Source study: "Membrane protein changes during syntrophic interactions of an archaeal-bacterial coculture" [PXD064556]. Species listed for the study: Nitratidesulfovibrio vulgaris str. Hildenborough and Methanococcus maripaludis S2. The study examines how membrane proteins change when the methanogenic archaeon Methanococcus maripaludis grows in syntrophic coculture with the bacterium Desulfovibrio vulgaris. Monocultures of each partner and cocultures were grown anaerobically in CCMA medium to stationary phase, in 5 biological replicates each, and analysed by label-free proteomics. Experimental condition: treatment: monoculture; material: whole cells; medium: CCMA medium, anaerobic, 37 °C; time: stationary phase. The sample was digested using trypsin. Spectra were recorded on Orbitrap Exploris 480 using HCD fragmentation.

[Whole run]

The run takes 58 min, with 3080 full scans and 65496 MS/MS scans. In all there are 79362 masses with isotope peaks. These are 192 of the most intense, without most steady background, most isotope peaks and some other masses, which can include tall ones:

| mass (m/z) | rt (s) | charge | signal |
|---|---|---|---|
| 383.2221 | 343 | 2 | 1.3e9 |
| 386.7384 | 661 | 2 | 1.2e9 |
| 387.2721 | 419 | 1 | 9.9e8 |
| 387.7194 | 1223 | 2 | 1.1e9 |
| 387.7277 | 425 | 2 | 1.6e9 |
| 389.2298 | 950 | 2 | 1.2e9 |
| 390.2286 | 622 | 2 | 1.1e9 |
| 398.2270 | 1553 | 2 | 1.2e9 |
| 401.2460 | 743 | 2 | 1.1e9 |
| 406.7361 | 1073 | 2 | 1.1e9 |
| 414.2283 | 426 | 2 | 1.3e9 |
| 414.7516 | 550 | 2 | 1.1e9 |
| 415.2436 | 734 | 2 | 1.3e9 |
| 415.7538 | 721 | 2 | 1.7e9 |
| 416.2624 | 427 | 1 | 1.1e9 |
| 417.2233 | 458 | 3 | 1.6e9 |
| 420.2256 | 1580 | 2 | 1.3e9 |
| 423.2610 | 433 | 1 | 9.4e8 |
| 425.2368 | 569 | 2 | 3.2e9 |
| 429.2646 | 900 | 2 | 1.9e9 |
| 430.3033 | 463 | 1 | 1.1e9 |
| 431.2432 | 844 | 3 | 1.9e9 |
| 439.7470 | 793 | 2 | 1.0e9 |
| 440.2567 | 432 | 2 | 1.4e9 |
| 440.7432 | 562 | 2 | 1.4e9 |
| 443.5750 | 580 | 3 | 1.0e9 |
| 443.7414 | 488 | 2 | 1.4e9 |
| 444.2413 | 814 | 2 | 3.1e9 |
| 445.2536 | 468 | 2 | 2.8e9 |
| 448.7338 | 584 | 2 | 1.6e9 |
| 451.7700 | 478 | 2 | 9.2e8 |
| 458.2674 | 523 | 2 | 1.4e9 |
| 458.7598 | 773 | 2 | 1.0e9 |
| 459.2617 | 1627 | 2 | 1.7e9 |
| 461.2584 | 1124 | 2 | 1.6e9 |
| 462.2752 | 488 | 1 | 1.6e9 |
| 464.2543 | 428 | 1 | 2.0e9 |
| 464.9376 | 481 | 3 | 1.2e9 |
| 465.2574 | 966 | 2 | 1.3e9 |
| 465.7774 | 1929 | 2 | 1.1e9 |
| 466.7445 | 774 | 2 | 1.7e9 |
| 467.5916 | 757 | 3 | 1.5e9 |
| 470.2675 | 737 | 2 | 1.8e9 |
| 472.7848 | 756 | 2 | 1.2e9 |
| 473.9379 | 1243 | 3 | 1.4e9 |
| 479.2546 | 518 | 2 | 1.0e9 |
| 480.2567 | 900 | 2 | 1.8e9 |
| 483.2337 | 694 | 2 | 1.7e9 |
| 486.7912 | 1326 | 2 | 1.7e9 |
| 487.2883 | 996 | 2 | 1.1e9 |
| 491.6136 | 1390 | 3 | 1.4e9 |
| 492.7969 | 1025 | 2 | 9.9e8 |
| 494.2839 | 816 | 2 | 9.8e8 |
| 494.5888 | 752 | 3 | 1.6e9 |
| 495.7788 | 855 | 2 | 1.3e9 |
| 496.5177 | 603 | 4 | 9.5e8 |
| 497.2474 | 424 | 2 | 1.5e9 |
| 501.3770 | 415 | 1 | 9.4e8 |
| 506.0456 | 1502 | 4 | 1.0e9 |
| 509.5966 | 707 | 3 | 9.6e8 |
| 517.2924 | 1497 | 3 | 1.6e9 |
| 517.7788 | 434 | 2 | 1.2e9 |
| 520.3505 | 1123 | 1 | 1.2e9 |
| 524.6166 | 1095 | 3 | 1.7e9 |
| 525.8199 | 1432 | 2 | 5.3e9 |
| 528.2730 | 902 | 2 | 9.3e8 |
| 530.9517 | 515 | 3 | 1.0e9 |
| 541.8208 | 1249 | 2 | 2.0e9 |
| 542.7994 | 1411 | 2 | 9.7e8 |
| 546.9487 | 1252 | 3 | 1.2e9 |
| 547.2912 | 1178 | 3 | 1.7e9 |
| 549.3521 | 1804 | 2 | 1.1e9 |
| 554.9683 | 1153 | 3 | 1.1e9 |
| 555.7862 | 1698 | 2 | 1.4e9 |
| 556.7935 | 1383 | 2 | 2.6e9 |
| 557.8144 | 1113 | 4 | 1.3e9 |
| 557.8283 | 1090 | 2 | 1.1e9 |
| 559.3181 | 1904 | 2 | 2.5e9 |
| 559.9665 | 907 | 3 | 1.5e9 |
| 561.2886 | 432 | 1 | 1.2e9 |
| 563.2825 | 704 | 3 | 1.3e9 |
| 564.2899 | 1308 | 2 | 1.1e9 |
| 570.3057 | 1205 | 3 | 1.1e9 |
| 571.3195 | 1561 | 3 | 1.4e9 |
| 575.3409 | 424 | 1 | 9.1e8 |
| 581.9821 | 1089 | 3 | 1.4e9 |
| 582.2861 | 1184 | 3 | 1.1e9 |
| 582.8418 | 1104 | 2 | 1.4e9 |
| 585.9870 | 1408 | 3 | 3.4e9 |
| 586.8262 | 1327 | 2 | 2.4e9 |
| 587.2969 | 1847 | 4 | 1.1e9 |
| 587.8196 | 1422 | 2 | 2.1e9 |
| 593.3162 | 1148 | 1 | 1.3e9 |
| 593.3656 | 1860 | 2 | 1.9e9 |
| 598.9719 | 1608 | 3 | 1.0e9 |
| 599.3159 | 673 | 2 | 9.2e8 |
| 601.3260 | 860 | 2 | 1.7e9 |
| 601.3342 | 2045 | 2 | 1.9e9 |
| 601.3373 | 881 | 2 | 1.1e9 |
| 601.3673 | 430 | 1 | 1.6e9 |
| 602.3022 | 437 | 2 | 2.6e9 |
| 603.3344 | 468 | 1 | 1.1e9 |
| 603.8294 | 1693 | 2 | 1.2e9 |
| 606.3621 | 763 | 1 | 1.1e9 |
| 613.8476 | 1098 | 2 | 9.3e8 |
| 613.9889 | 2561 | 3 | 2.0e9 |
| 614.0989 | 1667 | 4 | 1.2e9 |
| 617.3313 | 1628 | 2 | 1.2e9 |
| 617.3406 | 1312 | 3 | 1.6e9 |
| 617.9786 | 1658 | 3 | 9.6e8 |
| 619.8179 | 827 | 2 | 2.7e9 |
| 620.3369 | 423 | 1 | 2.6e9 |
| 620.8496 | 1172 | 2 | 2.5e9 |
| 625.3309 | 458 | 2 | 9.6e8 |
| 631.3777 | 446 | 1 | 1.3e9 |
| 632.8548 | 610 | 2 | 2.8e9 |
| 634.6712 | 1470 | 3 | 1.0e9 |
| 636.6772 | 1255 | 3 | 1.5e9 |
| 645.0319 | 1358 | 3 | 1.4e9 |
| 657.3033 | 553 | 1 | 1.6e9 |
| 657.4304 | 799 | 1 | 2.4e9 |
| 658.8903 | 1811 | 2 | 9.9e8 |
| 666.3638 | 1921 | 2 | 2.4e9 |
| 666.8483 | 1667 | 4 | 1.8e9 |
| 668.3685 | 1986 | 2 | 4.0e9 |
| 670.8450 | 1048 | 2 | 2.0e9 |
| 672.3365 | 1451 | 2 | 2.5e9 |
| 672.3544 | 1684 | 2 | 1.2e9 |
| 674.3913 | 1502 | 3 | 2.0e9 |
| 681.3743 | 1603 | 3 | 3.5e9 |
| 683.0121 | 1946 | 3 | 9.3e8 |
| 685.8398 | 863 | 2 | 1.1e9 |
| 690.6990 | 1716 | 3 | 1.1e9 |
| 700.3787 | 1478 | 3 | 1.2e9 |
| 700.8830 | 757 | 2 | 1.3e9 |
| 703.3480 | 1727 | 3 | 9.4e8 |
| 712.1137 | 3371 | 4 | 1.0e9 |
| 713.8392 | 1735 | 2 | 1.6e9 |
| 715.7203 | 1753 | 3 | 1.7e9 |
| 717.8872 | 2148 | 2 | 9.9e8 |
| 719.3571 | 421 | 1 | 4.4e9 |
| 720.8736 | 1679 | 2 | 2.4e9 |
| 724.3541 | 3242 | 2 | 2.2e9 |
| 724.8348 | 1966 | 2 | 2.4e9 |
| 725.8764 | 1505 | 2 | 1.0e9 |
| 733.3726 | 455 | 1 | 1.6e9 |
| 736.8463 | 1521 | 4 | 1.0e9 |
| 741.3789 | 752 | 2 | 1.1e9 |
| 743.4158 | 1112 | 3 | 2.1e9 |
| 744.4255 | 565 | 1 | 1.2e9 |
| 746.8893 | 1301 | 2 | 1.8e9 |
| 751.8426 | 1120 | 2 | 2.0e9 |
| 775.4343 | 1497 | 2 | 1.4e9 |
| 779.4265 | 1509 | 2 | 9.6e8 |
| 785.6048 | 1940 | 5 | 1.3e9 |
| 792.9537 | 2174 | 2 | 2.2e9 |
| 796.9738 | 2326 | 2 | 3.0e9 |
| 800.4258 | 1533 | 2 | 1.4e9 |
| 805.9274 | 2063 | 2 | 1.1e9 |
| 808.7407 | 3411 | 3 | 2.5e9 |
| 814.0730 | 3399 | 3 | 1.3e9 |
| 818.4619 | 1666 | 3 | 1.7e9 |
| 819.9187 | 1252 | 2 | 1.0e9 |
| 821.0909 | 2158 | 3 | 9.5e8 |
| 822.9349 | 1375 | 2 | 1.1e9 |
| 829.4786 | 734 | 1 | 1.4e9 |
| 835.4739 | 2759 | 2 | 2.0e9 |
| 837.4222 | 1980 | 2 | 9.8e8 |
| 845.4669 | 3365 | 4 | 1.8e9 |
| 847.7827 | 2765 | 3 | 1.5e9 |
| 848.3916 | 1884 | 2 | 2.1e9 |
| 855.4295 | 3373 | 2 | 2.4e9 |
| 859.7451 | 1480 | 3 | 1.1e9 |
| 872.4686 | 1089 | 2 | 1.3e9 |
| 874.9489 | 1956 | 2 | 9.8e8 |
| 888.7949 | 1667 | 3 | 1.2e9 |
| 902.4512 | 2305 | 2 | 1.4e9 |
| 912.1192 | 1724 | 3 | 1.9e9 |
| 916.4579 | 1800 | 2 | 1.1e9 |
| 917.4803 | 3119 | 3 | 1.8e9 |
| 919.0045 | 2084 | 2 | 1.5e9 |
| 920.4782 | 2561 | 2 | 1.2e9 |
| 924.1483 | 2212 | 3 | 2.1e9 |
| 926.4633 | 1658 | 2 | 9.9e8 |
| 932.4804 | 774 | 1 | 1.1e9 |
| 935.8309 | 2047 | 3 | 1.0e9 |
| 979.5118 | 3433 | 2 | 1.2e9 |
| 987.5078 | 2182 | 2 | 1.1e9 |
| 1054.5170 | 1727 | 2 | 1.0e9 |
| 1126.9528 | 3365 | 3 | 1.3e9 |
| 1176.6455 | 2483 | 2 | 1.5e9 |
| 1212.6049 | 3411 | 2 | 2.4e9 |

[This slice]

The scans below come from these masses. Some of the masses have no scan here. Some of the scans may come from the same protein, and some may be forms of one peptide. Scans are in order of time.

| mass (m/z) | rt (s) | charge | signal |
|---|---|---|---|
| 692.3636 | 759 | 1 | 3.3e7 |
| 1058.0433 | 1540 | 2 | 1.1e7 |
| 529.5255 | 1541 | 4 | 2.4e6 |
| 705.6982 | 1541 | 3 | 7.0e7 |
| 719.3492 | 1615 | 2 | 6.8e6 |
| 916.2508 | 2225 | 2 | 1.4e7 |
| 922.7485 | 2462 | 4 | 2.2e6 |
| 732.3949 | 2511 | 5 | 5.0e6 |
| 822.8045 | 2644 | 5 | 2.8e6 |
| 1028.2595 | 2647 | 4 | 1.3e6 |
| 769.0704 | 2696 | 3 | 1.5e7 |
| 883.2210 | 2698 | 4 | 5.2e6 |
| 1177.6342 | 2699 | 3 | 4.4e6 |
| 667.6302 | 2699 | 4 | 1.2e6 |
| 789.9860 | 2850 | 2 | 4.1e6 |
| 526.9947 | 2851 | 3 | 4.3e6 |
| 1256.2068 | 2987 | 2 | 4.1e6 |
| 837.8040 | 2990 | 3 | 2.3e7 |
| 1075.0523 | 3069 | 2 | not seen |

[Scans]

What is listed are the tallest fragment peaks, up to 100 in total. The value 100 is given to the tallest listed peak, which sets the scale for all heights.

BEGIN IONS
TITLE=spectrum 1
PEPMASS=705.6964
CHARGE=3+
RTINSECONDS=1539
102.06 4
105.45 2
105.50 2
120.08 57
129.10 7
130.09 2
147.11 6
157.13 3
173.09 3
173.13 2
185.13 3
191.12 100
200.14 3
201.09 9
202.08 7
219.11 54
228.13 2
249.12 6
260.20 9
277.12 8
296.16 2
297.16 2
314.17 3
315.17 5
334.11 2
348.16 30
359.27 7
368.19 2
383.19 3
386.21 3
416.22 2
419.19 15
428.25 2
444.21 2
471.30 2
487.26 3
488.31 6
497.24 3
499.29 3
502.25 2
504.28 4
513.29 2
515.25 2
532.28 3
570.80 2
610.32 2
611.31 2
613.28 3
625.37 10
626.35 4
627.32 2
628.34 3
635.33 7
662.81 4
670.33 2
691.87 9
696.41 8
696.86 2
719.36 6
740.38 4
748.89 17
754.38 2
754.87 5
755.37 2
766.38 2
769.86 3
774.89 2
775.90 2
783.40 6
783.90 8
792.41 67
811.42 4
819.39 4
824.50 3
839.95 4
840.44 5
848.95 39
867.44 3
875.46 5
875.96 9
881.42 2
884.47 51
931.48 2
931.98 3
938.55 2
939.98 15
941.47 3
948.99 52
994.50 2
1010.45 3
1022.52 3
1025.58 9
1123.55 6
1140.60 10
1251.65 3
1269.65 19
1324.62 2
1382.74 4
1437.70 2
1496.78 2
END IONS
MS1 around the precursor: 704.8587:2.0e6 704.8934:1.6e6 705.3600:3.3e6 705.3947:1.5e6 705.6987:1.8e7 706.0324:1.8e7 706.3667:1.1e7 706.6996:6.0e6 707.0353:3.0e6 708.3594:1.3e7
Interpreted peaks: 191.12: a2 | 792.41: y14(2+) | 120.08: imm. F | 219.11: b2 | 948.99: y17(2+) | 884.47: y16(2+) | 848.95: y15(2+) | 348.16: b3 | 1269.65: y11 | 748.89: y13(2+) | 939.98: y17-H2O(2+) | 419.19: b4 | 1140.60: y10 | 625.37: y5 | 875.96: y16-NH3(2+) | 260.20: y2 | 691.87: y12(2+) | 201.09: int(EA) | 1025.58: y9 | 783.90: y14-NH3(2+) | 277.12: int(FE) | 696.41: y6 | 635.33: y11(2+) | 359.27: y3 | 202.08: int(SN) | 129.10: y1-H2O | 783.40: y14-H2O(2+) | 249.12: int(FE-CO) | 147.11: y1 | 488.31: y4 | 315.17: int(LSN) | 875.46: y16-H2O(2+) | 840.44: y15-NH3(2+) | 740.38: y13-NH3(2+) | 504.28: y9-H2O(2+) | 839.95: y15-H2O(2+) | 1382.74: y12 | 102.06: imm. E | 314.17: int(EAL) | 1251.65: y11-H2O | 173.09: int(EA-CO) | 185.13: int(AL) | 386.21: int(ALSN) | 824.50: y7 | 157.13: int(AL-CO) | 1022.52: y18(2+) | 200.14: int(KA) | 532.28: b5 | 296.16: int(EAL-H2O) | 1496.78: y13 | 938.55: y8 | 570.80: y10(2+) | 130.09: y1-NH3 | 513.29: y9(2+) | 444.21: int(SNIE) | 228.13: int(NI) | 428.25: int(LSNI) | 297.16: int(LSN-H2O)
Candidate peptides: {"AFEALSNIEDSNKAHEVLK": 0.99}

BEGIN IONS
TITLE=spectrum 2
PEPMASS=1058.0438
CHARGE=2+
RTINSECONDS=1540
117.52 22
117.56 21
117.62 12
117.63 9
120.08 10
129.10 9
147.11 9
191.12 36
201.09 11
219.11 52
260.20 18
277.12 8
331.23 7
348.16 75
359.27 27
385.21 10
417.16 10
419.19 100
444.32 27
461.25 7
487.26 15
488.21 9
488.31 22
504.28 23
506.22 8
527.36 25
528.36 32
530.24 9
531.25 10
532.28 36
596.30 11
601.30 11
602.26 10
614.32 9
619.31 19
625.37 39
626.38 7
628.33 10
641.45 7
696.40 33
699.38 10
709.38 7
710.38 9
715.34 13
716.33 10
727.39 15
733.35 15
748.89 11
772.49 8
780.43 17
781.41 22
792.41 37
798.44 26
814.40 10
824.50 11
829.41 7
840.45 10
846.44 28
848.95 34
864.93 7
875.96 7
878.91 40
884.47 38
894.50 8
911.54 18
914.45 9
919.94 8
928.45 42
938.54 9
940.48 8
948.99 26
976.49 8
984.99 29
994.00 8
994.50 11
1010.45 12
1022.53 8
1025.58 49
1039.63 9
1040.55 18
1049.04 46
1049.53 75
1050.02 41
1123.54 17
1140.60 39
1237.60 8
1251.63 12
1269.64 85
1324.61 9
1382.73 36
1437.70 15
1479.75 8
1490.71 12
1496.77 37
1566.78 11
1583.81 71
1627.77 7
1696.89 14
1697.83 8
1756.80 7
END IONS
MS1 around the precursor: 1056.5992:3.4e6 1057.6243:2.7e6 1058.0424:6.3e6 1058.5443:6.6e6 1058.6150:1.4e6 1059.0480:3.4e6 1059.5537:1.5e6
The same neutral mass as scan 1, in a different charge state and at about the same time. Shared peaks include that scan's y12, y13, y13(2+), y14(2+), y15(2+), y16(2+), y17(2+) and y18(2+).
Interpreted peaks: 419.19: b4 | 1269.64: y11 | 1049.53: p-NH3(2+) | 348.16: b3 | 1583.81: y14 | 219.11: b2 | 1025.58: y9 | 1049.04: p-H2O(2+) | 928.45: b17(2+) | 878.91: b16(2+) | 1140.60: y10 | 625.37: y5 | 884.47: y16(2+) | 792.41: y14(2+) | 1496.77: y13 | 532.28: b5 | 1382.73: y12 | 191.12: a2 | 848.95: y15(2+) | 696.40: y6 | 984.99: b18(2+) | 846.44: b8 | 359.27: y3 | 948.99: y17(2+) | 504.28: y9-H2O(2+) | 488.31: y4 | 619.31: b6 | 260.20: y2 | 733.35: b7 | 1696.89: y15 | 715.34: b7-H2O | 1251.63: y11-H2O | 1490.71: b14 | 1566.78: y14-NH3 | 601.30: b6-H2O | 824.50: y7 | 201.09: int(EA) | 748.89: y13(2+) | 716.33: b7-NH3 | 120.08: imm. F | 814.40: b15(2+) | 147.11: y1 | 129.10: y1-H2O | 938.54: y8 | 1022.53: y18(2+) | 940.48: y17-NH3(2+) | 277.12: int(FE) | 976.49: b18-NH3(2+) | 919.94: b17-NH3(2+) | 1479.75: y13-NH3 | 875.96: y16-NH3(2+) | 829.41: b8-NH3 | 1627.77: b15 | 1756.80: b16
Candidate peptides: {"AFEALSNIEDSNKAHEVLK": 0.99}

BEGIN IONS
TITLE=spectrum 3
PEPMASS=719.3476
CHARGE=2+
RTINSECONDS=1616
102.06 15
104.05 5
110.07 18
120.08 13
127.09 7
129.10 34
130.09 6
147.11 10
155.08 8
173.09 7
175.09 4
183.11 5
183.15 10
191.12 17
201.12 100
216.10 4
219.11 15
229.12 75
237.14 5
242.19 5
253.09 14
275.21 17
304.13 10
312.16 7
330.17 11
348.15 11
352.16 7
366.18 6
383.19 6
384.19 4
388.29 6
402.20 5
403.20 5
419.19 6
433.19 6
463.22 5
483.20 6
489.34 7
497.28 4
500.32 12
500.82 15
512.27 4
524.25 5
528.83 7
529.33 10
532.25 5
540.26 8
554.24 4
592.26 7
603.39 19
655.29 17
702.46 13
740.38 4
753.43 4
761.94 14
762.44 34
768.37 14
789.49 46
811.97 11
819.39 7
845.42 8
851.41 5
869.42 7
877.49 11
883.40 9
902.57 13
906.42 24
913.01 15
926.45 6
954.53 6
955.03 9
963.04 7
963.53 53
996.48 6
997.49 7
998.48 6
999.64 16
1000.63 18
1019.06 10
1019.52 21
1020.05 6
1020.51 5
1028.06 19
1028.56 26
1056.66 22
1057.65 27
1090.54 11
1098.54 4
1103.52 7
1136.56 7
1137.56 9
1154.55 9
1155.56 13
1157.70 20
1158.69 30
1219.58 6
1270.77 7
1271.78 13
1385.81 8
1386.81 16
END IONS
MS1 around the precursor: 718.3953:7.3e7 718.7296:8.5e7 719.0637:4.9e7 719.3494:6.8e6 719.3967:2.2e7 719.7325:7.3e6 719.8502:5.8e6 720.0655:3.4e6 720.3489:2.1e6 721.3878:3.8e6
Relative to scan 1, the neutral mass is about 677.39 Da lighter. Recurring here: that scan's b2, b3, b4 and y1. Moved by the same mass: that scan's y10 to 463.22 (y4 here), y11 to 592.26 (y5 here), y13 to 819.39 (y7 here).
Interpreted peaks: 129.10: y1-H2O | 906.42: y8 | 191.12: a2 | 102.06: imm. E | 219.11: b2 | 120.08: imm. F | 1090.54: y10 | 348.15: b3 | 147.11: y1 | 592.26: y5 | 819.39: y7 | 1219.58: y11 | 419.19: b4 | 130.09: y1-NH3 | 463.22: y4
Candidate peptides: {"AFEALSNIEDSNK": 0.90}
Probably mixed in: VETAMVHDITGPLSVNTLKK, charge 3, m/z 718.40; its peaks: 229.12: b2 | 275.21: y2 | 330.17: b3 | 388.29: y3 | 489.34: y4 | 603.39: y5 | 702.46: y6 | 768.37: b7 | 789.49: y7 | 883.40: b8 | 902.57: y8 | 996.48: b9 | 1154.55: b11 | 1270.77: y12 | 1385.81: y13

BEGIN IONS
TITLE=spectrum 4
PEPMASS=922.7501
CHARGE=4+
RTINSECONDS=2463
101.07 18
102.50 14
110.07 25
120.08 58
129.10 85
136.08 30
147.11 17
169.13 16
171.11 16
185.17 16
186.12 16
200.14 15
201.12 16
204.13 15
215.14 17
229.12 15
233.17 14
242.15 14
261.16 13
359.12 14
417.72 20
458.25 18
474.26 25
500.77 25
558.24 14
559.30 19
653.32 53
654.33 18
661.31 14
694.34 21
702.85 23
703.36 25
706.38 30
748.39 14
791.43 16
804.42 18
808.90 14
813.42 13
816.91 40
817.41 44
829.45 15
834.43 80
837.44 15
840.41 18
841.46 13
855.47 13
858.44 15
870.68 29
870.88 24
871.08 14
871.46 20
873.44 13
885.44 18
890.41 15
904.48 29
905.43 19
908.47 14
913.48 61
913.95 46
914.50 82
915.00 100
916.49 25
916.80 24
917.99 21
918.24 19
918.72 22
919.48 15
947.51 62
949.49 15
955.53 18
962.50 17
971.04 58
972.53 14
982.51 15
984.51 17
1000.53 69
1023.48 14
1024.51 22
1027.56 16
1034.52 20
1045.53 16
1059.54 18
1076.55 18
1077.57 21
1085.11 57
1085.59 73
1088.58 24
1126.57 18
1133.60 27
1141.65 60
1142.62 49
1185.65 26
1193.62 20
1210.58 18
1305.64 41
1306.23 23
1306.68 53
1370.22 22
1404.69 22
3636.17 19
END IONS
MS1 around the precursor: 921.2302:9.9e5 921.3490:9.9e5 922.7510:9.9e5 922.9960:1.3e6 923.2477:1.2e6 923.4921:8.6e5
Interpreted peaks: 915.00: y18(2+)+i | 129.10: y1-H2O | 914.50: y18(2+) | 834.43: b7 | 1085.59: b30(3+) | 1000.53: y10 | 947.51: b8 | 1141.65: y22(2+) | 971.04: y19(2+) | 120.08: imm. F | 653.32: b11(2+) | 817.41: b7-NH3 | 1305.64: b11 | 816.91: b14(2+) | 706.38: b6 | 1185.65: y12 | 703.36: b12(2+)+i | 500.77: y10(2+) | 474.26: b8(2+) | 702.85: b12(2+) | 1404.69: b12 | 1370.22: y26(2+) | 694.34: b12-NH3(2+) | 917.99: p-NH3(4+) | 417.72: b7(2+) | 918.24: p-NH3(4+)+i | 559.30: b5 | 458.25: b4 | 804.42: y8 | 101.07: imm. Q | 147.11: y1 | 215.14: int(TI) | 201.12: int(LD-CO) | 186.12: y2-H2O | 1027.56: y20(2+) | 171.11: int(IG) | 949.49: b17-H2O(2+) | 204.13: y2 | 982.51: y10-H2O | 229.12: int(LD) | 242.15: int(QI) | 359.12: int(QDD) | 873.44: b15(2+)
Candidate peptides: {"RIGMTFQIQDDVLDLIGDQKTIGKPVGSDIVEGK at M+2": 0.99}

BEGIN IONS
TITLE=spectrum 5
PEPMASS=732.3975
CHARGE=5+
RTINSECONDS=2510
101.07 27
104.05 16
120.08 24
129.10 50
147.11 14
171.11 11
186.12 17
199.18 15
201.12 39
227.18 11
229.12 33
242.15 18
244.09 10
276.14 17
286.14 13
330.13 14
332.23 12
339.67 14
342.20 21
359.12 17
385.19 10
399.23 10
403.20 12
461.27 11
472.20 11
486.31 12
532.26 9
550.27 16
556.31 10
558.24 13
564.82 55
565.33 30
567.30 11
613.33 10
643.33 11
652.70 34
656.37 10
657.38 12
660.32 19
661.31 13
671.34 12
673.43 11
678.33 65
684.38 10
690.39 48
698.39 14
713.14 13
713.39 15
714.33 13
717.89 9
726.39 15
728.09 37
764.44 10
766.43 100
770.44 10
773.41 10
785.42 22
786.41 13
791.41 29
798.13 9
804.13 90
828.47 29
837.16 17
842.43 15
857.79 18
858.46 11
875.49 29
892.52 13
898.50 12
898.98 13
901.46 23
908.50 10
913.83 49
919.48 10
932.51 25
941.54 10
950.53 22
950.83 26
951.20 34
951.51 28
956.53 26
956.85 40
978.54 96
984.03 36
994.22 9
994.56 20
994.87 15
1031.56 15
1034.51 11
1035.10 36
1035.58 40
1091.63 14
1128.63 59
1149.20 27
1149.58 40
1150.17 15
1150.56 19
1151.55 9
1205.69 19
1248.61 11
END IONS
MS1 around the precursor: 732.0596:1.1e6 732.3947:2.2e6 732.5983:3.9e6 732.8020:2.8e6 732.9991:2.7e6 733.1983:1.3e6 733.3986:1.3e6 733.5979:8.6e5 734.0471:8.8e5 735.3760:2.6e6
Interpreted peaks: 766.43: y22(3+) | 978.54: y19(2+) | 804.13: y23(3+) | 678.33: b6 | 1128.63: y11 | 564.82: y11(2+) | 129.10: y1-H2O | 913.83: y26(3+) | 690.39: y20(3+) | 728.09: y21(3+) | 1035.10: y20(2+) | 652.70: y19(3+) | 875.49: y8 | 791.41: b7 | 101.07: imm. Q | 956.53: y27(3+) | 932.51: y9 | 120.08: imm. F | 901.46: b8-H2O | 342.20: int(LDL) | 994.56: y28(3+)+i | 1205.69: y23(2+) | 660.32: b6-H2O | 242.15: int(QI) | 359.12: int(QDD) | 186.12: int(GK) | 837.16: y24(3+) | 276.14: int(FQ) | 550.27: b5 | 104.05: imm. M | 199.18: int(LI-CO) | 1031.56: y10 | 147.11: y1 | 1091.63: y21(2+) | 330.13: int(DDV) | 892.52: y17(2+) | 661.31: b6-NH3 | 403.20: b4 | 657.38: y13(2+) | 332.23: y3 | 472.20: int(IQDD) | 171.11: b2 | 858.46: y8-NH3 | 227.18: int(LI) | 1248.61: b11 | 1034.51: b9 | 673.43: y6 | 461.27: y4 | 919.48: b8 | 773.41: b7-H2O | 556.31: y11-NH3(2+) | 764.44: y15(2+) | 385.19: b4-H2O | 244.09: int(QD) | 770.44: y7-H2O | 532.26: b5-H2O | 994.22: y28(3+)
Candidate peptides: {"IGMTFQIQDDVLDLIGDQKTIGKPVGSDIVEGKK": 0.99}
Probably mixed in: DIGLIIHMSAGTSISPDPNKK, charge 3, m/z 732.06; its peaks: 229.12: b2 | 286.14: b3 | 399.23: b4 | 486.31: y4 | 698.39: y6 | 785.42: y7

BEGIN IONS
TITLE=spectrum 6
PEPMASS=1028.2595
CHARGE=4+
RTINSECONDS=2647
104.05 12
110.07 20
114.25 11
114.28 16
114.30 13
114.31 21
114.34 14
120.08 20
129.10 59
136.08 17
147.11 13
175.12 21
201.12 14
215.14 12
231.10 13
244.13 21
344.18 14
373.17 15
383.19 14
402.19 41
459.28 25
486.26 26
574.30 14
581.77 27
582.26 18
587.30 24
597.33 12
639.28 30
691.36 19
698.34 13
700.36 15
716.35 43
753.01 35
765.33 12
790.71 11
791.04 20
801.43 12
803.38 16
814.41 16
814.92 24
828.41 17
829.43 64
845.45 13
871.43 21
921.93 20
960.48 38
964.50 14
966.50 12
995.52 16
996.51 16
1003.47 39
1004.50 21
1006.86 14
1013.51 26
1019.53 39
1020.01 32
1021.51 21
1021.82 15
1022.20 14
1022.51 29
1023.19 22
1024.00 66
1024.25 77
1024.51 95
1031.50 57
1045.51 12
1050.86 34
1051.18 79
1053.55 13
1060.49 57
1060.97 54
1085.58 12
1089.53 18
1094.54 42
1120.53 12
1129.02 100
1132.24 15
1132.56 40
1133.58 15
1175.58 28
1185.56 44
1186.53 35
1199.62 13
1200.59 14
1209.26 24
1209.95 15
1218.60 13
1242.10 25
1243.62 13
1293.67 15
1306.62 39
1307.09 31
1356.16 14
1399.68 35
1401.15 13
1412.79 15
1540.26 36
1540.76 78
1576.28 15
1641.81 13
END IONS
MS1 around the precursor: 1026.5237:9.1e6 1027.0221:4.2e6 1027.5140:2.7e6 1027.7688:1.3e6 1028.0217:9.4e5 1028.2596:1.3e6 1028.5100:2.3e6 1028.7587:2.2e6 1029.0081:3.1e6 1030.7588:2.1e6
Interpreted peaks: 1129.02: y18(2+) | 1024.51: p-NH3(4+)+2i | 1051.18: y27(3+)+i | 1540.76: y26(2+)+i | 1024.25: p-NH3(4+)+i | 1024.00: p-NH3(4+) | 829.43: b7 | 1031.50: b9 | 1060.49: y17(2+) | 1185.56: y19(2+) | 716.35: b6 | 1094.54: y28(3+) | 402.19: y6(2+) | 1306.62: y21(2+) | 1003.47: y16(2+) | 960.48: b8 | 1540.26: y26(2+) | 753.01: y18(3+) | 1399.68: y23(2+) | 1050.86: y27(3+) | 639.28: y10(2+) | 581.77: y9(2+) | 486.26: b4 | 1013.51: b9-H2O | 459.28: y3 | 1242.10: y20(2+) | 814.92: b15(2+)+i | 587.30: b5 | 175.12: y1 | 244.13: b2 | 871.43: y21(3+) | 921.93: y15(2+) | 110.07: imm. H | 691.36: b13-H2O(2+) | 136.08: imm. Y | 828.41: y20(3+) | 814.41: b15(2+) | 803.38: y6 | 373.17: b3 | 1132.24: y29(3+) | 700.36: b13(2+) | 201.12: int(LS) | 574.30: y4 | 344.18: int(ELT) | 1356.16: y22(2+) | 1199.62: b11 | 698.34: b6-H2O | 231.10: int(TE) | 597.33: int(PALSVE) | 765.33: y12(2+) | 104.05: imm. M | 215.14: int(LT) | 790.71: y19(3+)
Candidate peptides: {"KDELTEIMAPALSVELIHNYTLVHDDIMDNDDQRR": 0.99}

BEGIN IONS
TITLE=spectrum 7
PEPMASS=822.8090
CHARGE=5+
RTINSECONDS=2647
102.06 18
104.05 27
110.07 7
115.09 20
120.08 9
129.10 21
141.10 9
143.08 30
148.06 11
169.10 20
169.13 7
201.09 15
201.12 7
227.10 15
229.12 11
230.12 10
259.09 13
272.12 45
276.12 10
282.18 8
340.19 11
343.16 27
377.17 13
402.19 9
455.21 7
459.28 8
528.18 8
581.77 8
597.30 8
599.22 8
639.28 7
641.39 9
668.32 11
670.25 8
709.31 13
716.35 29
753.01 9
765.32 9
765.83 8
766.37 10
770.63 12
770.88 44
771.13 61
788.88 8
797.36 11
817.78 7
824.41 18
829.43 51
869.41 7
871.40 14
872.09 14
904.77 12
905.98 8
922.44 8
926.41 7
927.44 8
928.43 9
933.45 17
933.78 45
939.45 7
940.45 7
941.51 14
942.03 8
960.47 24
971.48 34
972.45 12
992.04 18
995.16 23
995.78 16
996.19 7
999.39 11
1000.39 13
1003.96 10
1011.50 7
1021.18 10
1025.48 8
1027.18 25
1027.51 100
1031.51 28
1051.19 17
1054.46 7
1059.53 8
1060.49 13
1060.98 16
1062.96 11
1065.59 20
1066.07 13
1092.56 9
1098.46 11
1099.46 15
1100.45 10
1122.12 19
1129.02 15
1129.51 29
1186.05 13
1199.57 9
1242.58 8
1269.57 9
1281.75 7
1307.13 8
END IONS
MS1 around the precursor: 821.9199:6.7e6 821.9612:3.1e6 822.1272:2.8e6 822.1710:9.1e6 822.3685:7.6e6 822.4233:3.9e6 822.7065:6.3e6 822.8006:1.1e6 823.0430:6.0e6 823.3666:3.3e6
Same neutral mass as scan 6, at another charge and at about the same time. The peaks in common include scan 6's y3, y6(2+), y9(2+), y10(2+), y12(2+), y17(2+), y18(2+) and y18(3+).
Interpreted peaks: 829.43: b7 | 933.78: y23(3+)+i | 1129.51: y18(2+)+i | 716.35: b6 | 1031.51: b9 | 104.05: imm. M | 1027.18: y26(3+) | 960.47: b8 | 102.06: imm. E | 933.45: y23(3+) | 1129.02: y18(2+) | 227.10: b2-NH3 | 871.40: y14(2+) | 1060.49: y17(2+) | 1021.18: b27(3+) | 753.01: y18(3+) | 402.19: y6(2+) | 765.32: y12(2+) | 282.18: int(PAL) | 459.28: y3 | 581.77: y9(2+) | 639.28: y10(2+) | 110.07: imm. H
Candidate peptides: {"KDELTEIMAPALSVELIHNYTLVHDDIMDNDDQRR": 0.90}

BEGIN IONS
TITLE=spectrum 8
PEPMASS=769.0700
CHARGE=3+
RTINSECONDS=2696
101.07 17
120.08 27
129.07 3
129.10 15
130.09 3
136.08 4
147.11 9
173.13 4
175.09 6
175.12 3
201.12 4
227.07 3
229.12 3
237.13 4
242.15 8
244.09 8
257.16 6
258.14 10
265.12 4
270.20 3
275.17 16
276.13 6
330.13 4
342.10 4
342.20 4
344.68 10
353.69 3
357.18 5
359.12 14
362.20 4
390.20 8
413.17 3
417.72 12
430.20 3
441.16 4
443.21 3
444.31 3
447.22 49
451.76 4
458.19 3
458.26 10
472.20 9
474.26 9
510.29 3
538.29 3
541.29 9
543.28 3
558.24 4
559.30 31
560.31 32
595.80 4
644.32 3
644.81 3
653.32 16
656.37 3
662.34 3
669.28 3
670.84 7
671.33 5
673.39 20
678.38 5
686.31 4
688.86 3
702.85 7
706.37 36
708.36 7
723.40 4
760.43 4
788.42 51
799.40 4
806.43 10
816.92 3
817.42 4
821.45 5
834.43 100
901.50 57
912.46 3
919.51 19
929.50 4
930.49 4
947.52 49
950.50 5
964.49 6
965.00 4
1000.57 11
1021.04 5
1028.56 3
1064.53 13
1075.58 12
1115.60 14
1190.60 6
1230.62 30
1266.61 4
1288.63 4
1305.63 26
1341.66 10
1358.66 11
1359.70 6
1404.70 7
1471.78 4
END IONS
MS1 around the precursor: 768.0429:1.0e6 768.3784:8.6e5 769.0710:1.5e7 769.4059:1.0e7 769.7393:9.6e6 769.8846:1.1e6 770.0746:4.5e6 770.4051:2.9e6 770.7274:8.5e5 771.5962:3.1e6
Interpreted peaks: 834.43: b7 | 901.50: y8 | 788.42: y7 | 447.22: y4 | 947.52: b8 | 706.37: b6 | 560.31: y5 | 559.30: b5 | 1230.62: y11 | 120.08: imm. F | 1305.63: b11 | 673.39: y6 | 919.51: a8 | 101.07: imm. Q | 275.17: y2 | 653.32: b11(2+) | 129.10: y1-H2O | 359.12: int(QDD) | 1115.60: y10 | 417.72: b7(2+) | 1075.58: b9 | 1000.57: y9 | 806.43: a7 | 344.68: b6-H2O(2+) | 1341.66: y12-NH3 | 458.26: b4 | 258.14: y2-NH3 | 147.11: y1 | 472.20: int(IQDD) | 474.26: b8(2+) | 541.29: b5-H2O | 242.15: int(QI) | 390.20: y3 | 244.09: int(QD) | 1404.70: b12 | 670.84: y12-H2O(2+) | 702.85: b12(2+) | 276.13: int(FQ) | 1190.60: b10 | 257.16: y2-H2O | 678.38: a6 | 671.33: y12-NH3(2+) | 357.18: int(IQD) | 1471.78: y13 | 930.49: b8-NH3 | 342.20: int(LDL) | 201.12: int(LD-CO) | 595.80: b10(2+) | 330.13: int(DDV) | 929.50: b8-H2O | 229.12: int(LD) | 644.81: b11-NH3(2+) | 430.20: y4-NH3 | 644.32: b11-H2O(2+) | 443.21: int(DDVL) | 458.19: int(QDDV) | 270.20: b2 | 130.09: y1-NH3 | 353.69: b6(2+) | 543.28: y5-NH3 | 538.29: b9(2+) | 656.37: y6-NH3
Candidate peptides: {"RIGMTFQIQDDVLDLIGDQK": 0.99}

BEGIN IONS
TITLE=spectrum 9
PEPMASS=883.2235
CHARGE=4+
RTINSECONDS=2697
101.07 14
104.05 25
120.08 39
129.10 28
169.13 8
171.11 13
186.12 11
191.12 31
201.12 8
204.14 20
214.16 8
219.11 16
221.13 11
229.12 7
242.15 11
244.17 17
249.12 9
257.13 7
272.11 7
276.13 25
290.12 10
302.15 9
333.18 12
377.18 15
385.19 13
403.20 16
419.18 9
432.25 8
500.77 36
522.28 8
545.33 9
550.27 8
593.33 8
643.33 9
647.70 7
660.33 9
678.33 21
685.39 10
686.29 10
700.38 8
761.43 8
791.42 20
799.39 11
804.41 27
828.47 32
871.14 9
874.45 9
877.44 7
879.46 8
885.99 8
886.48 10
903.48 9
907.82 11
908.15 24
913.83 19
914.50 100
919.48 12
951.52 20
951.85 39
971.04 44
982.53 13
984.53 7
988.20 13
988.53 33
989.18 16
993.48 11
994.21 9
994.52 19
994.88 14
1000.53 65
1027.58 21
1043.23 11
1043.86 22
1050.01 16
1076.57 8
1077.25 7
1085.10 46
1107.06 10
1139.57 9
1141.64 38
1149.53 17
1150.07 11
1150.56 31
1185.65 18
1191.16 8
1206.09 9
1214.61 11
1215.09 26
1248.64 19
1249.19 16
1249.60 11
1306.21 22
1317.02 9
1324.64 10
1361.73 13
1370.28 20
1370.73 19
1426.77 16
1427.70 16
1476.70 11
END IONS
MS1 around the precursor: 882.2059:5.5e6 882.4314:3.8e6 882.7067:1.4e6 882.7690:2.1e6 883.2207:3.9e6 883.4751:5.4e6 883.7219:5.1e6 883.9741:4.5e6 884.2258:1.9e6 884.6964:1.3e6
Against scan 5, the neutral mass is about 128.09 Da lighter. Recurring here: that scan's b2, b4, b5, b6, b7 and b8. Moved by the same mass: that scan's y4 to 333.18 (y3 here), y6 to 545.33 (y5 here), y9 to 804.41 (y8 here), y10 to 903.48 (y9 here), y11 to 1000.53 (y10 here).
Interpreted peaks: 914.50: y18(2+) | 1000.53: y10 | 1085.10: y21(2+) | 971.04: y19(2+) | 951.85: y27(3+)+i | 120.08: imm. F | 1141.64: y22(2+) | 500.77: y10(2+) | 828.47: y16(2+) | 129.10: y1-H2O | 804.41: y8 | 104.05: imm. M | 276.13: int(FQ) | 1306.21: y25(2+) | 678.33: b6 | 1027.58: y20(2+) | 951.52: y27(3+) | 204.14: y2 | 791.42: b7 | 913.83: y26(3+) | 1185.65: y12 | 1149.53: b10 | 403.20: b4 | 1426.77: y27(2+) | 377.18: int(TFQ) | 101.07: imm. Q | 171.11: b2 | 1361.73: y26-NH3(2+) | 982.53: y10-H2O | 385.19: b4-H2O | 333.18: y3 | 919.48: b8 | 221.13: int(TF-CO) | 242.15: int(QI) | 186.12: y2-H2O | 1043.23: y29(3+) | 1476.70: b13 | 685.39: y20(3+) | 290.12: int(GMT) | 643.33: y6-NH3 | 871.14: y25(3+) | 545.33: y5 | 994.21: y28(3+) | 903.48: y9 | 302.15: b3 | 249.12: int(TF) | 550.27: b5 | 1191.16: y23(2+) | 885.99: y17(2+) | 214.16: int(QI-CO) | 1076.57: y21-NH3(2+) | 761.43: y22(3+) | 432.25: y4 | 593.33: y12(2+) | 201.12: int(LD-CO) | 522.28: a5 | 272.11: int(GMT-H2O) | 647.70: y19(3+) | 229.12: int(LD)
Candidate peptides: {"IGMTFQIQDDVLDLIGDQKTIGKPVGSDIVEGK": 0.99}

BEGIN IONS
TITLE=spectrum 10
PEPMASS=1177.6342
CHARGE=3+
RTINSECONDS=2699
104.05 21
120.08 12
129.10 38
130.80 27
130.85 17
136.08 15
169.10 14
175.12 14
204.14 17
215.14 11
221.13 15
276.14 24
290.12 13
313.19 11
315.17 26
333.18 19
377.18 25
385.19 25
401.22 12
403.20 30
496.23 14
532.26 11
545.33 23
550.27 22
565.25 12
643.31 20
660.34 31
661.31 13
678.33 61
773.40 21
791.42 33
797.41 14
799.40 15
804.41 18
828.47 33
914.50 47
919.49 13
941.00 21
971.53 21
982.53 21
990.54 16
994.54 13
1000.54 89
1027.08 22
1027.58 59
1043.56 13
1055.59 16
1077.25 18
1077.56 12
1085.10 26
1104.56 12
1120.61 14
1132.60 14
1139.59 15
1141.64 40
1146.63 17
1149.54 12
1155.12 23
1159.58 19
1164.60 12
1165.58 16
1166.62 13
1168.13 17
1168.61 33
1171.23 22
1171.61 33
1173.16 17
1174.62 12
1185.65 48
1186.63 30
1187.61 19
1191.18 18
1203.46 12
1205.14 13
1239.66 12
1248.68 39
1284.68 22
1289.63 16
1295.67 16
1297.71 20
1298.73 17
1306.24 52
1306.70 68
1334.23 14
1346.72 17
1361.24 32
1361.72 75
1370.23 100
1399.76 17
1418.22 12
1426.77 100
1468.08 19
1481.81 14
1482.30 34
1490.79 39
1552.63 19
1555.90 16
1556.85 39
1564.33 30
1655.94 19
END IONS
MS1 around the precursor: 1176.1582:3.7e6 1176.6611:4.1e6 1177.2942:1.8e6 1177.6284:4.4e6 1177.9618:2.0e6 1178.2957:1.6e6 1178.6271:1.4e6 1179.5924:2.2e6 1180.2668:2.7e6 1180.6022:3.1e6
Interpreted peaks: 1426.77: y27(2+) | 1370.23: y26(2+) | 1000.54: y10 | 1361.72: y26-NH3(2+) | 678.33: b6 | 1027.58: y20(2+) | 1185.65: y12 | 914.50: y18(2+) | 1141.64: y22(2+) | 1490.79: y28(2+) | 1248.68: y24(2+) | 129.10: y1-H2O | 1482.30: y28-NH3(2+) | 791.42: b7 | 1168.61: y12-NH3 | 1171.61: p-NH3(3+) | 828.47: y16(2+) | 1361.24: y26-H2O(2+) | 403.20: b4 | 1564.33: y29(2+) | 1085.10: y21(2+) | 315.17: y3-H2O | 377.18: int(TFQ) | 385.19: b4-H2O | 276.14: int(FQ) | 545.33: y5 | 550.27: b5 | 773.40: b7-H2O | 104.05: imm. M | 982.53: y10-H2O | 1655.94: y16 | 333.18: y3 | 804.41: y8 | 1191.18: y23(2+) | 204.14: y2 | 1298.73: y13 | 1139.59: y32(3+) | 1481.81: y28-H2O(2+) | 290.12: int(GMT) | 661.31: b6-NH3 | 1164.60: b21-NH3(2+) | 1239.66: y24-H2O(2+) | 1149.54: b10 | 120.08: imm. F | 215.14: int(TI) | 532.26: b5-H2O
Candidate peptides: {"IGMTFQIQDDVLDLIGDQKTIGKPVGSDIVEGK at M+1": 0.99}

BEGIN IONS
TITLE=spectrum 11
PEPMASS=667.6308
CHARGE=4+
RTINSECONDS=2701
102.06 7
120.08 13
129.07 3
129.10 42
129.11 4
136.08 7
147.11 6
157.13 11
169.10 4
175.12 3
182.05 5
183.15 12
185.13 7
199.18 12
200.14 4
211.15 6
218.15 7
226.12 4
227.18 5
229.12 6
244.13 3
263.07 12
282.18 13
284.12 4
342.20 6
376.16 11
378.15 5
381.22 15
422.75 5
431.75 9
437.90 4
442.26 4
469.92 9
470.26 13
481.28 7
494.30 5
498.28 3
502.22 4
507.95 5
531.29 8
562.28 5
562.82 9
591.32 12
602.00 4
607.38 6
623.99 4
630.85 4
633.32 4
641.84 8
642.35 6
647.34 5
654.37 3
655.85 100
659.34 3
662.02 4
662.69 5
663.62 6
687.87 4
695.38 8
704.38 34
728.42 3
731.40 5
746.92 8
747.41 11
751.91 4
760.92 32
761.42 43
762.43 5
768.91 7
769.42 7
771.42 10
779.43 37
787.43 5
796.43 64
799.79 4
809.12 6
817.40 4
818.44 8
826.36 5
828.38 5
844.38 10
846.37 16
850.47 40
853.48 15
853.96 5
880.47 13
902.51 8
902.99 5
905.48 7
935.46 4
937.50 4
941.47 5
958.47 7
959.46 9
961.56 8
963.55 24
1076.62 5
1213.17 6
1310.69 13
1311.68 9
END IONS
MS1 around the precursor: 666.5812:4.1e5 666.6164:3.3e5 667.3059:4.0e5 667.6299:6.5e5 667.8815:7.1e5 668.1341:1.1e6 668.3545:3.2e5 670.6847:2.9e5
Interpreted peaks: 655.85: b12(2+) | 796.43: b15(2+) | 761.42: y7-H2O | 129.10: y1-H2O | 850.47: y8 | 779.43: y7 | 704.38: b13(2+) | 760.92: b14(2+) | 963.55: y9 | 381.22: y3 | 1310.69: b12 | 282.18: int(PIA) | 470.26: b13(3+)+i | 183.15: int(IP-CO) | 199.18: int(IL-CO) | 591.32: b11(2+) | 157.13: int(IA-CO) | 469.92: b13(3+) | 562.82: b10(2+) | 431.75: b8(2+) | 531.29: b15(3+) | 695.38: b13-H2O(2+) | 961.56: b9 | 136.08: imm. Y | 481.28: b9(2+) | 102.06: imm. E | 185.13: int(IA) | 218.15: y2 | 147.11: y1 | 607.38: y5 | 229.12: int(DL) | 342.20: int(DLL) | 211.15: int(IP) | 227.18: int(IL) | 853.96: y16(2+) | 494.30: y4 | 647.34: b12-NH3(2+) | 787.43: b15-H2O(2+) | 422.75: b8-H2O(2+) | 751.91: b14-H2O(2+) | 284.12: int(GEP) | 129.11: a1 | 129.07: int(AG)
Candidate peptides: {"RGIPTVHTVYGEPIAILAGDLLYAK": 0.99}

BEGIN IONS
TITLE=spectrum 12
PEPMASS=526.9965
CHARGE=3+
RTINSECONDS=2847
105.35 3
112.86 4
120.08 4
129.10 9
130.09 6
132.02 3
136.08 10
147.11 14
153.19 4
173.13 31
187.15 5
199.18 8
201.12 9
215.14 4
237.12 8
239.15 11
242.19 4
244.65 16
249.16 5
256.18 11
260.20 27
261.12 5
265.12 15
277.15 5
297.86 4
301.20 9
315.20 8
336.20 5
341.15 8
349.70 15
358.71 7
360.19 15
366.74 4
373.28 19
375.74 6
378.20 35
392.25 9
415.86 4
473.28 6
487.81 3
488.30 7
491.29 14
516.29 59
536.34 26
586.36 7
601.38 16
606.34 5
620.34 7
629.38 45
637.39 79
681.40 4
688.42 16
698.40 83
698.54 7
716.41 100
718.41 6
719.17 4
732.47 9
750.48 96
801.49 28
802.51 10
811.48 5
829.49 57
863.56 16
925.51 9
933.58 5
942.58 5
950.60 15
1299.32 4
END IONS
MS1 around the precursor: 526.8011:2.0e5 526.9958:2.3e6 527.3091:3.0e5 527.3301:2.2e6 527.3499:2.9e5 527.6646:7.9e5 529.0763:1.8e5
Interpreted peaks: 716.41: b6 | 750.48: y6 | 698.40: b6-H2O | 637.39: y5 | 516.29: b4 | 829.49: b7 | 629.38: b5 | 378.20: int(LTY) | 173.13: int(LS-CO) | 260.20: y2 | 536.34: y4 | 373.28: y3 | 601.38: a5 | 688.42: a6 | 863.56: y7 | 950.60: y8 | 265.12: int(TY) | 349.70: b6-H2O(2+) | 360.19: int(LTY-H2O) | 147.11: y1 | 491.29: int(ILTY) | 239.15: b2-NH3 | 256.18: b2 | 136.08: imm. Y | 732.47: y6-H2O | 129.10: y1-H2O | 201.12: int(LS) | 315.20: b5(2+) | 237.12: int(TY-CO) | 488.30: a4 | 358.71: b6(2+) | 130.09: y1-NH3 | 375.74: y6(2+) | 261.12: int(PY) | 249.16: int(YL-CO) | 811.48: b7-H2O | 187.15: y3(2+) | 336.20: b3-NH3 | 277.15: int(YL) | 942.58: b8 | 933.58: y8-NH3 | 215.14: int(LT) | 366.74: y6-H2O(2+) | 242.19: y2-H2O
Candidate peptides: {"VRPYLSILTYLLK": 0.50, "VRPYLSIITYLLK": 0.50}

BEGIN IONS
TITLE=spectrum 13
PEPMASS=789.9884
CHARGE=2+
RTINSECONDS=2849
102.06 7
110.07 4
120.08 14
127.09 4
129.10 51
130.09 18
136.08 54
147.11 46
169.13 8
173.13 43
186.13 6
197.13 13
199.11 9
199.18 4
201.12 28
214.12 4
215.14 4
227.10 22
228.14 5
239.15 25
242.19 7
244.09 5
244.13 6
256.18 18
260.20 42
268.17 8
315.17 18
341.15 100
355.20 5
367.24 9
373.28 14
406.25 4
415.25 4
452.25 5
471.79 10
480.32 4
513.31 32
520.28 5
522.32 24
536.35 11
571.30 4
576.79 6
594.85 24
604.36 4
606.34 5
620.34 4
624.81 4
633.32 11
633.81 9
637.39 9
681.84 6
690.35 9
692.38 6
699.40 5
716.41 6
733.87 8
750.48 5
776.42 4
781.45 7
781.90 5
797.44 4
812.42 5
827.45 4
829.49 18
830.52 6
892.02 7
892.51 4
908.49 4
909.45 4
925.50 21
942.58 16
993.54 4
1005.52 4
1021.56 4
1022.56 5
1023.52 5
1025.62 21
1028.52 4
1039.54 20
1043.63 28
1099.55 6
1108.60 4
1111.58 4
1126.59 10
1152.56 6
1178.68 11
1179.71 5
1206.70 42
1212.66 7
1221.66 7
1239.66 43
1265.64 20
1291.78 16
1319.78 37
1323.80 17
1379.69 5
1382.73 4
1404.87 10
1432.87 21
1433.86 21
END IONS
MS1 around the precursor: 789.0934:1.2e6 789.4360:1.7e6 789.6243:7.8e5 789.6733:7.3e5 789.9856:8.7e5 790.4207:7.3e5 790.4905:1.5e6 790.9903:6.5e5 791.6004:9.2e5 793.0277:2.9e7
Interpreted peaks: 136.08: imm. Y | 129.10: y1-H2O | 147.11: y1 | 173.13: int(LS-CO) | 260.20: y2 | 1206.70: b10 | 1319.78: b11 | 513.31: b9-H2O(2+) | 201.12: int(LS) | 1043.63: b9 | 239.15: b2-NH3 | 594.85: b10-H2O(2+) | 522.32: b9(2+) | 1025.62: b9-H2O | 1432.87: b12 | 130.09: y1-NH3 | 256.18: b2 | 829.49: b7 | 1323.80: y11 | 1291.78: a11 | 942.58: b8 | 373.28: y3 | 197.13: int(LT-H2O) | 536.35: y4 | 1404.87: a12 | 471.79: b8(2+) | 637.39: y5 | 367.24: y6-NH3(2+) | 242.19: y2-H2O | 716.41: b6 | 750.48: y6 | 415.25: b7(2+) | 215.14: int(LT) | 406.25: b7-H2O(2+)
Candidate peptides: {"VRPYLSILTYLLK": 0.50, "VRPYLSIITYLLK": 0.50}

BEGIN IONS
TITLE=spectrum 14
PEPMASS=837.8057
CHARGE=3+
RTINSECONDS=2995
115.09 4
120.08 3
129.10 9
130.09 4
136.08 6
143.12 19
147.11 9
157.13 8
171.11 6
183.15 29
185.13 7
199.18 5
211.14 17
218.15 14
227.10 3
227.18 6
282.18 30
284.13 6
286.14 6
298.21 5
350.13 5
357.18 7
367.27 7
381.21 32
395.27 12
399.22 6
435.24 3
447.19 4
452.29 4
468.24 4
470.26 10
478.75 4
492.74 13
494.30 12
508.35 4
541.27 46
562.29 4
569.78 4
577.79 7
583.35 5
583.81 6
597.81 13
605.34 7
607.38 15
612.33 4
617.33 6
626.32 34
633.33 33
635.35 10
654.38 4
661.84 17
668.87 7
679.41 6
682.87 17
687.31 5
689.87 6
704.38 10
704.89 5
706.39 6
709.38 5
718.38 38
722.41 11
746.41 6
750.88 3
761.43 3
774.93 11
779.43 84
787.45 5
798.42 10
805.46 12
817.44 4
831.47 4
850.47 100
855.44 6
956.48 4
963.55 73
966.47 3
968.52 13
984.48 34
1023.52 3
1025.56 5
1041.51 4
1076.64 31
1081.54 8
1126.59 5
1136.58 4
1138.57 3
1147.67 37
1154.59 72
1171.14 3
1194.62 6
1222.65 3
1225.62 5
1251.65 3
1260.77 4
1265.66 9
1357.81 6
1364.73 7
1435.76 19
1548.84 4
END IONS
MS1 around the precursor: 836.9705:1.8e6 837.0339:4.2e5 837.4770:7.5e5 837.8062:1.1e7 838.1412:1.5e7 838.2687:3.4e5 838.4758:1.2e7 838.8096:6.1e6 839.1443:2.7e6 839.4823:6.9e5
Relative to scan 11, this peptide measures about 156.10 Da lighter. Shared peaks include scan 11's y1, y2, y3, y4, y5, y7, y8 and y9. Moved by the same mass, divided by the ion's charge: that scan's b9 to 805.46 (b8 here), b12 to 1154.59 (b11 here), b12(2+) to 577.79 (b11(2+) here), b13(2+) to 626.32 (b12(2+) here), b14(2+) to 682.87 (b13(2+) here).
Interpreted peaks: 850.47: y8 | 779.43: y7 | 963.55: y9 | 1154.59: b11 | 718.38: b14(2+) | 1147.67: y11 | 626.32: b12(2+) | 381.21: y3 | 1076.64: y10 | 282.18: int(PIA) | 183.15: int(IP-CO) | 143.12: a2 | 1435.76: b14 | 682.87: b13(2+) | 211.14: int(IP) | 607.38: y5 | 218.15: y2 | 968.52: b9 | 805.46: b8 | 494.30: y4 | 395.27: int(PIAI) | 774.93: b15(2+) | 722.41: y6 | 635.35: int(PTVHTV) | 129.10: y1-H2O | 147.11: y1 | 157.13: int(IA-CO) | 185.13: int(IA) | 1364.73: b13 | 605.34: b6 | 577.79: b11(2+) | 357.18: int(LAGD) | 1357.81: y13 | 399.22: int(GDLL) | 171.11: b2 | 284.13: int(GEP) | 286.14: int(GDL) | 679.41: y13(2+) | 227.18: int(IL) | 706.39: b7 | 136.08: imm. Y | 787.45: b8-H2O | 350.13: int(YGE) | 298.21: int(IAI) | 199.18: int(IL-CO) | 1126.59: a11 | 709.38: b14-H2O(2+) | 1136.58: b11-H2O | 1260.77: y12 | 447.19: int(YGEP) | 130.09: y1-NH3 | 831.47: b16(2+) | 1548.84: b15 | 227.10: int(EP) | 1251.65: b12 | 435.24: int(PTVH) | 1171.14: y22(2+) | 761.43: y7-H2O
Candidate peptides: {"GIPTVHTVYGEPIAILAGDLLYAK": 0.99}

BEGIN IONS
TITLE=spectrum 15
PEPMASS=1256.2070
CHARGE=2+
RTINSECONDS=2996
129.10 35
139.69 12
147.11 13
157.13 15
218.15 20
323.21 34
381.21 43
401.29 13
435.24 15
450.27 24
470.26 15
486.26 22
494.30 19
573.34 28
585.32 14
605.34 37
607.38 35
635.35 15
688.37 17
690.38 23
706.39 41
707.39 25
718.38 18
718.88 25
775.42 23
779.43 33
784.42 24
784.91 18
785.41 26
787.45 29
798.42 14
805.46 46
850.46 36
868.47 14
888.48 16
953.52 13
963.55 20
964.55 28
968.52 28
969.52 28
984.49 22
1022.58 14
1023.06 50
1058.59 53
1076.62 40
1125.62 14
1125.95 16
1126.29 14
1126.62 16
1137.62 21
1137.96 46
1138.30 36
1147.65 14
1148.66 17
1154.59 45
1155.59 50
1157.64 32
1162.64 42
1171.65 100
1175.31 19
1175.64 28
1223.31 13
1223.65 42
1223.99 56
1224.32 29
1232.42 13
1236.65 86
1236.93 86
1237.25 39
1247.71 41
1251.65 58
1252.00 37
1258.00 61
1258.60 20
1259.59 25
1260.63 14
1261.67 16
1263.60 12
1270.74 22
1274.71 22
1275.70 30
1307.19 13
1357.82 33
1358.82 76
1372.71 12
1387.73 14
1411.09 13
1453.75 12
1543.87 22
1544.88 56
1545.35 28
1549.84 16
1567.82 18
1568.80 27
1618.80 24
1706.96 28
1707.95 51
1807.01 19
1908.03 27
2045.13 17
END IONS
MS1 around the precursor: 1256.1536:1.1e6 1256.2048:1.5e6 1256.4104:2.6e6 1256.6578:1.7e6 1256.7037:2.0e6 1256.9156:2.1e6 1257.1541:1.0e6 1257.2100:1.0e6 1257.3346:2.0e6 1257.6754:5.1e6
The same neutral mass as scan 14, at another charge and at about the same time. The peaks in common include scan 14's y4, y5, y7, y8, y9, y10, y11 and y13.
Interpreted peaks: 1251.65: b12 | 1707.95: y16+i | 1155.59: b11+i | 805.46: b8 | 1154.59: b11 | 381.21: y3 | 1162.64: y22-NH3(2+) | 706.39: b7 | 1076.62: y10 | 605.34: b6 | 850.46: y8 | 129.10: y1-H2O | 607.38: y5 | 1357.82: y13 | 779.43: y7 | 787.45: b8-H2O | 1706.96: y16 | 969.52: b9+i | 968.52: b9 | 718.88: b14(2+)+i | 450.27: b5-H2O | 1543.87: y15 | 963.55: y9 | 218.15: y2 | 494.30: y4 | 718.38: b14(2+) | 1148.66: y11+i | 688.37: b7-H2O | 635.35: int(PTVHTV) | 435.24: int(PTVH) | 1147.65: y11 | 147.11: y1
Candidate peptides: {"GIPTVHTVYGEPIAILAGDLLYAK": 0.99}

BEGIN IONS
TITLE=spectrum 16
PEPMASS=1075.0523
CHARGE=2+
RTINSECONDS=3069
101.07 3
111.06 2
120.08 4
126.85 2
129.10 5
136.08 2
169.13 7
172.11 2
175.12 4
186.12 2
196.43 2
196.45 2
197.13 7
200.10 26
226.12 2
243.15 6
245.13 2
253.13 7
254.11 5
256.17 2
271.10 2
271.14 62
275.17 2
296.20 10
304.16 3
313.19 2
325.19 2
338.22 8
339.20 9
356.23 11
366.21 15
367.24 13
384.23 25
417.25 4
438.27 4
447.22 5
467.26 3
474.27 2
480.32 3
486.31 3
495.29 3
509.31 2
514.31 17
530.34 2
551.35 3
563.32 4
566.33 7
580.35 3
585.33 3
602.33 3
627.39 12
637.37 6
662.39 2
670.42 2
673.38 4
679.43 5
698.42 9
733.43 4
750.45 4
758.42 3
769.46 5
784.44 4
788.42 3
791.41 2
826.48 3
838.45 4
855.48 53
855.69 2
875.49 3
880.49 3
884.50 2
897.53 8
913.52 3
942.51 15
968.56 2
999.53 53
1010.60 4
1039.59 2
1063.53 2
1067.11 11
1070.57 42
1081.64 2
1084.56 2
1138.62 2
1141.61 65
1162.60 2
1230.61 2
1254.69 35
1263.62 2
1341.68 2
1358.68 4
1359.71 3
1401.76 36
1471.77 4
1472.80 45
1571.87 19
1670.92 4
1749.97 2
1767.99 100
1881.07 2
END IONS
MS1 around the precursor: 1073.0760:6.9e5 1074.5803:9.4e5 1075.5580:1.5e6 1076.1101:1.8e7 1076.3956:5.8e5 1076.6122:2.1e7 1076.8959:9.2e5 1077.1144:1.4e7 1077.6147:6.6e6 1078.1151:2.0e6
Relative to scan 8, the neutral mass is about 156.10 Da lighter. The peaks in common include that scan's y2, y4, y6, y7, y11 and y13. Moved by the same mass: scan 8's b8 to 791.41 (b7 here).
Interpreted peaks: 447.22: y4 | 129.10: y1-H2O | 1358.68: y12 | 1471.77: y13 | 673.38: y6 | 120.08: imm. F | 788.42: y7 | 101.07: imm. Q | 1230.61: y11 | 275.17: y2 | 791.41: b7
Candidate peptides: {"IGMTFQIQDDVLDLIGDQK": 0.90}

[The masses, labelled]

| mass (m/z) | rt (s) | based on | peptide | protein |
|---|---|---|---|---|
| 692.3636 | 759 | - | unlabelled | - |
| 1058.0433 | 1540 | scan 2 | AFEALSNIEDSNKAHEVLK | idsA |
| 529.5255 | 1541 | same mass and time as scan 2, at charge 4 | AFEALSNIEDSNKAHEVLK | idsA |
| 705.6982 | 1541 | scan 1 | AFEALSNIEDSNKAHEVLK | idsA |
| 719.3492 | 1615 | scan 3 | AFEALSNIEDSNK | idsA |
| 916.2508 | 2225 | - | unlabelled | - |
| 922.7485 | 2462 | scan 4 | RIGMTFQIQDDVLDLIGDQKTIGKPVGSDIVEGK at M+2 | idsA |
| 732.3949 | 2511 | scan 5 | IGMTFQIQDDVLDLIGDQKTIGKPVGSDIVEGKK | idsA |
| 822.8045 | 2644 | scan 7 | KDELTEIMAPALSVELIHNYTLVHDDIMDNDDQRR | idsA |
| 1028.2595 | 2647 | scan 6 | KDELTEIMAPALSVELIHNYTLVHDDIMDNDDQRR | idsA |
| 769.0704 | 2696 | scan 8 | RIGMTFQIQDDVLDLIGDQK | idsA |
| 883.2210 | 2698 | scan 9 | IGMTFQIQDDVLDLIGDQKTIGKPVGSDIVEGK | idsA |
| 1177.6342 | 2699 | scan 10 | IGMTFQIQDDVLDLIGDQKTIGKPVGSDIVEGK at M+1 | idsA |
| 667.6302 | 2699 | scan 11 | RGIPTVHTVYGEPIAILAGDLLYAK | idsA |
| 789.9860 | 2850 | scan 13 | VRPYLSILTYLLK (I or L uncertain) | idsA |
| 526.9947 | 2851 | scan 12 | VRPYLSILTYLLK (I or L uncertain) | idsA |
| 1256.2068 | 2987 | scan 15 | GIPTVHTVYGEPIAILAGDLLYAK | idsA |
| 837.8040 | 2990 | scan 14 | GIPTVHTVYGEPIAILAGDLLYAK | idsA |
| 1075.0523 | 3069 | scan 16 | IGMTFQIQDDVLDLIGDQK | idsA |

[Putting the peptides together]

- Scans 1, 2, 3, 4, 5, 6, 7, 8, 9, 10, 11, 12, 13, 14, 15 and 16: 11 peptides of Bifunctional short chain isoprenyl diphosphate synthase (idsA, Q6M172). These scans cover residues 40-130 and 198-232 of its 317 residues.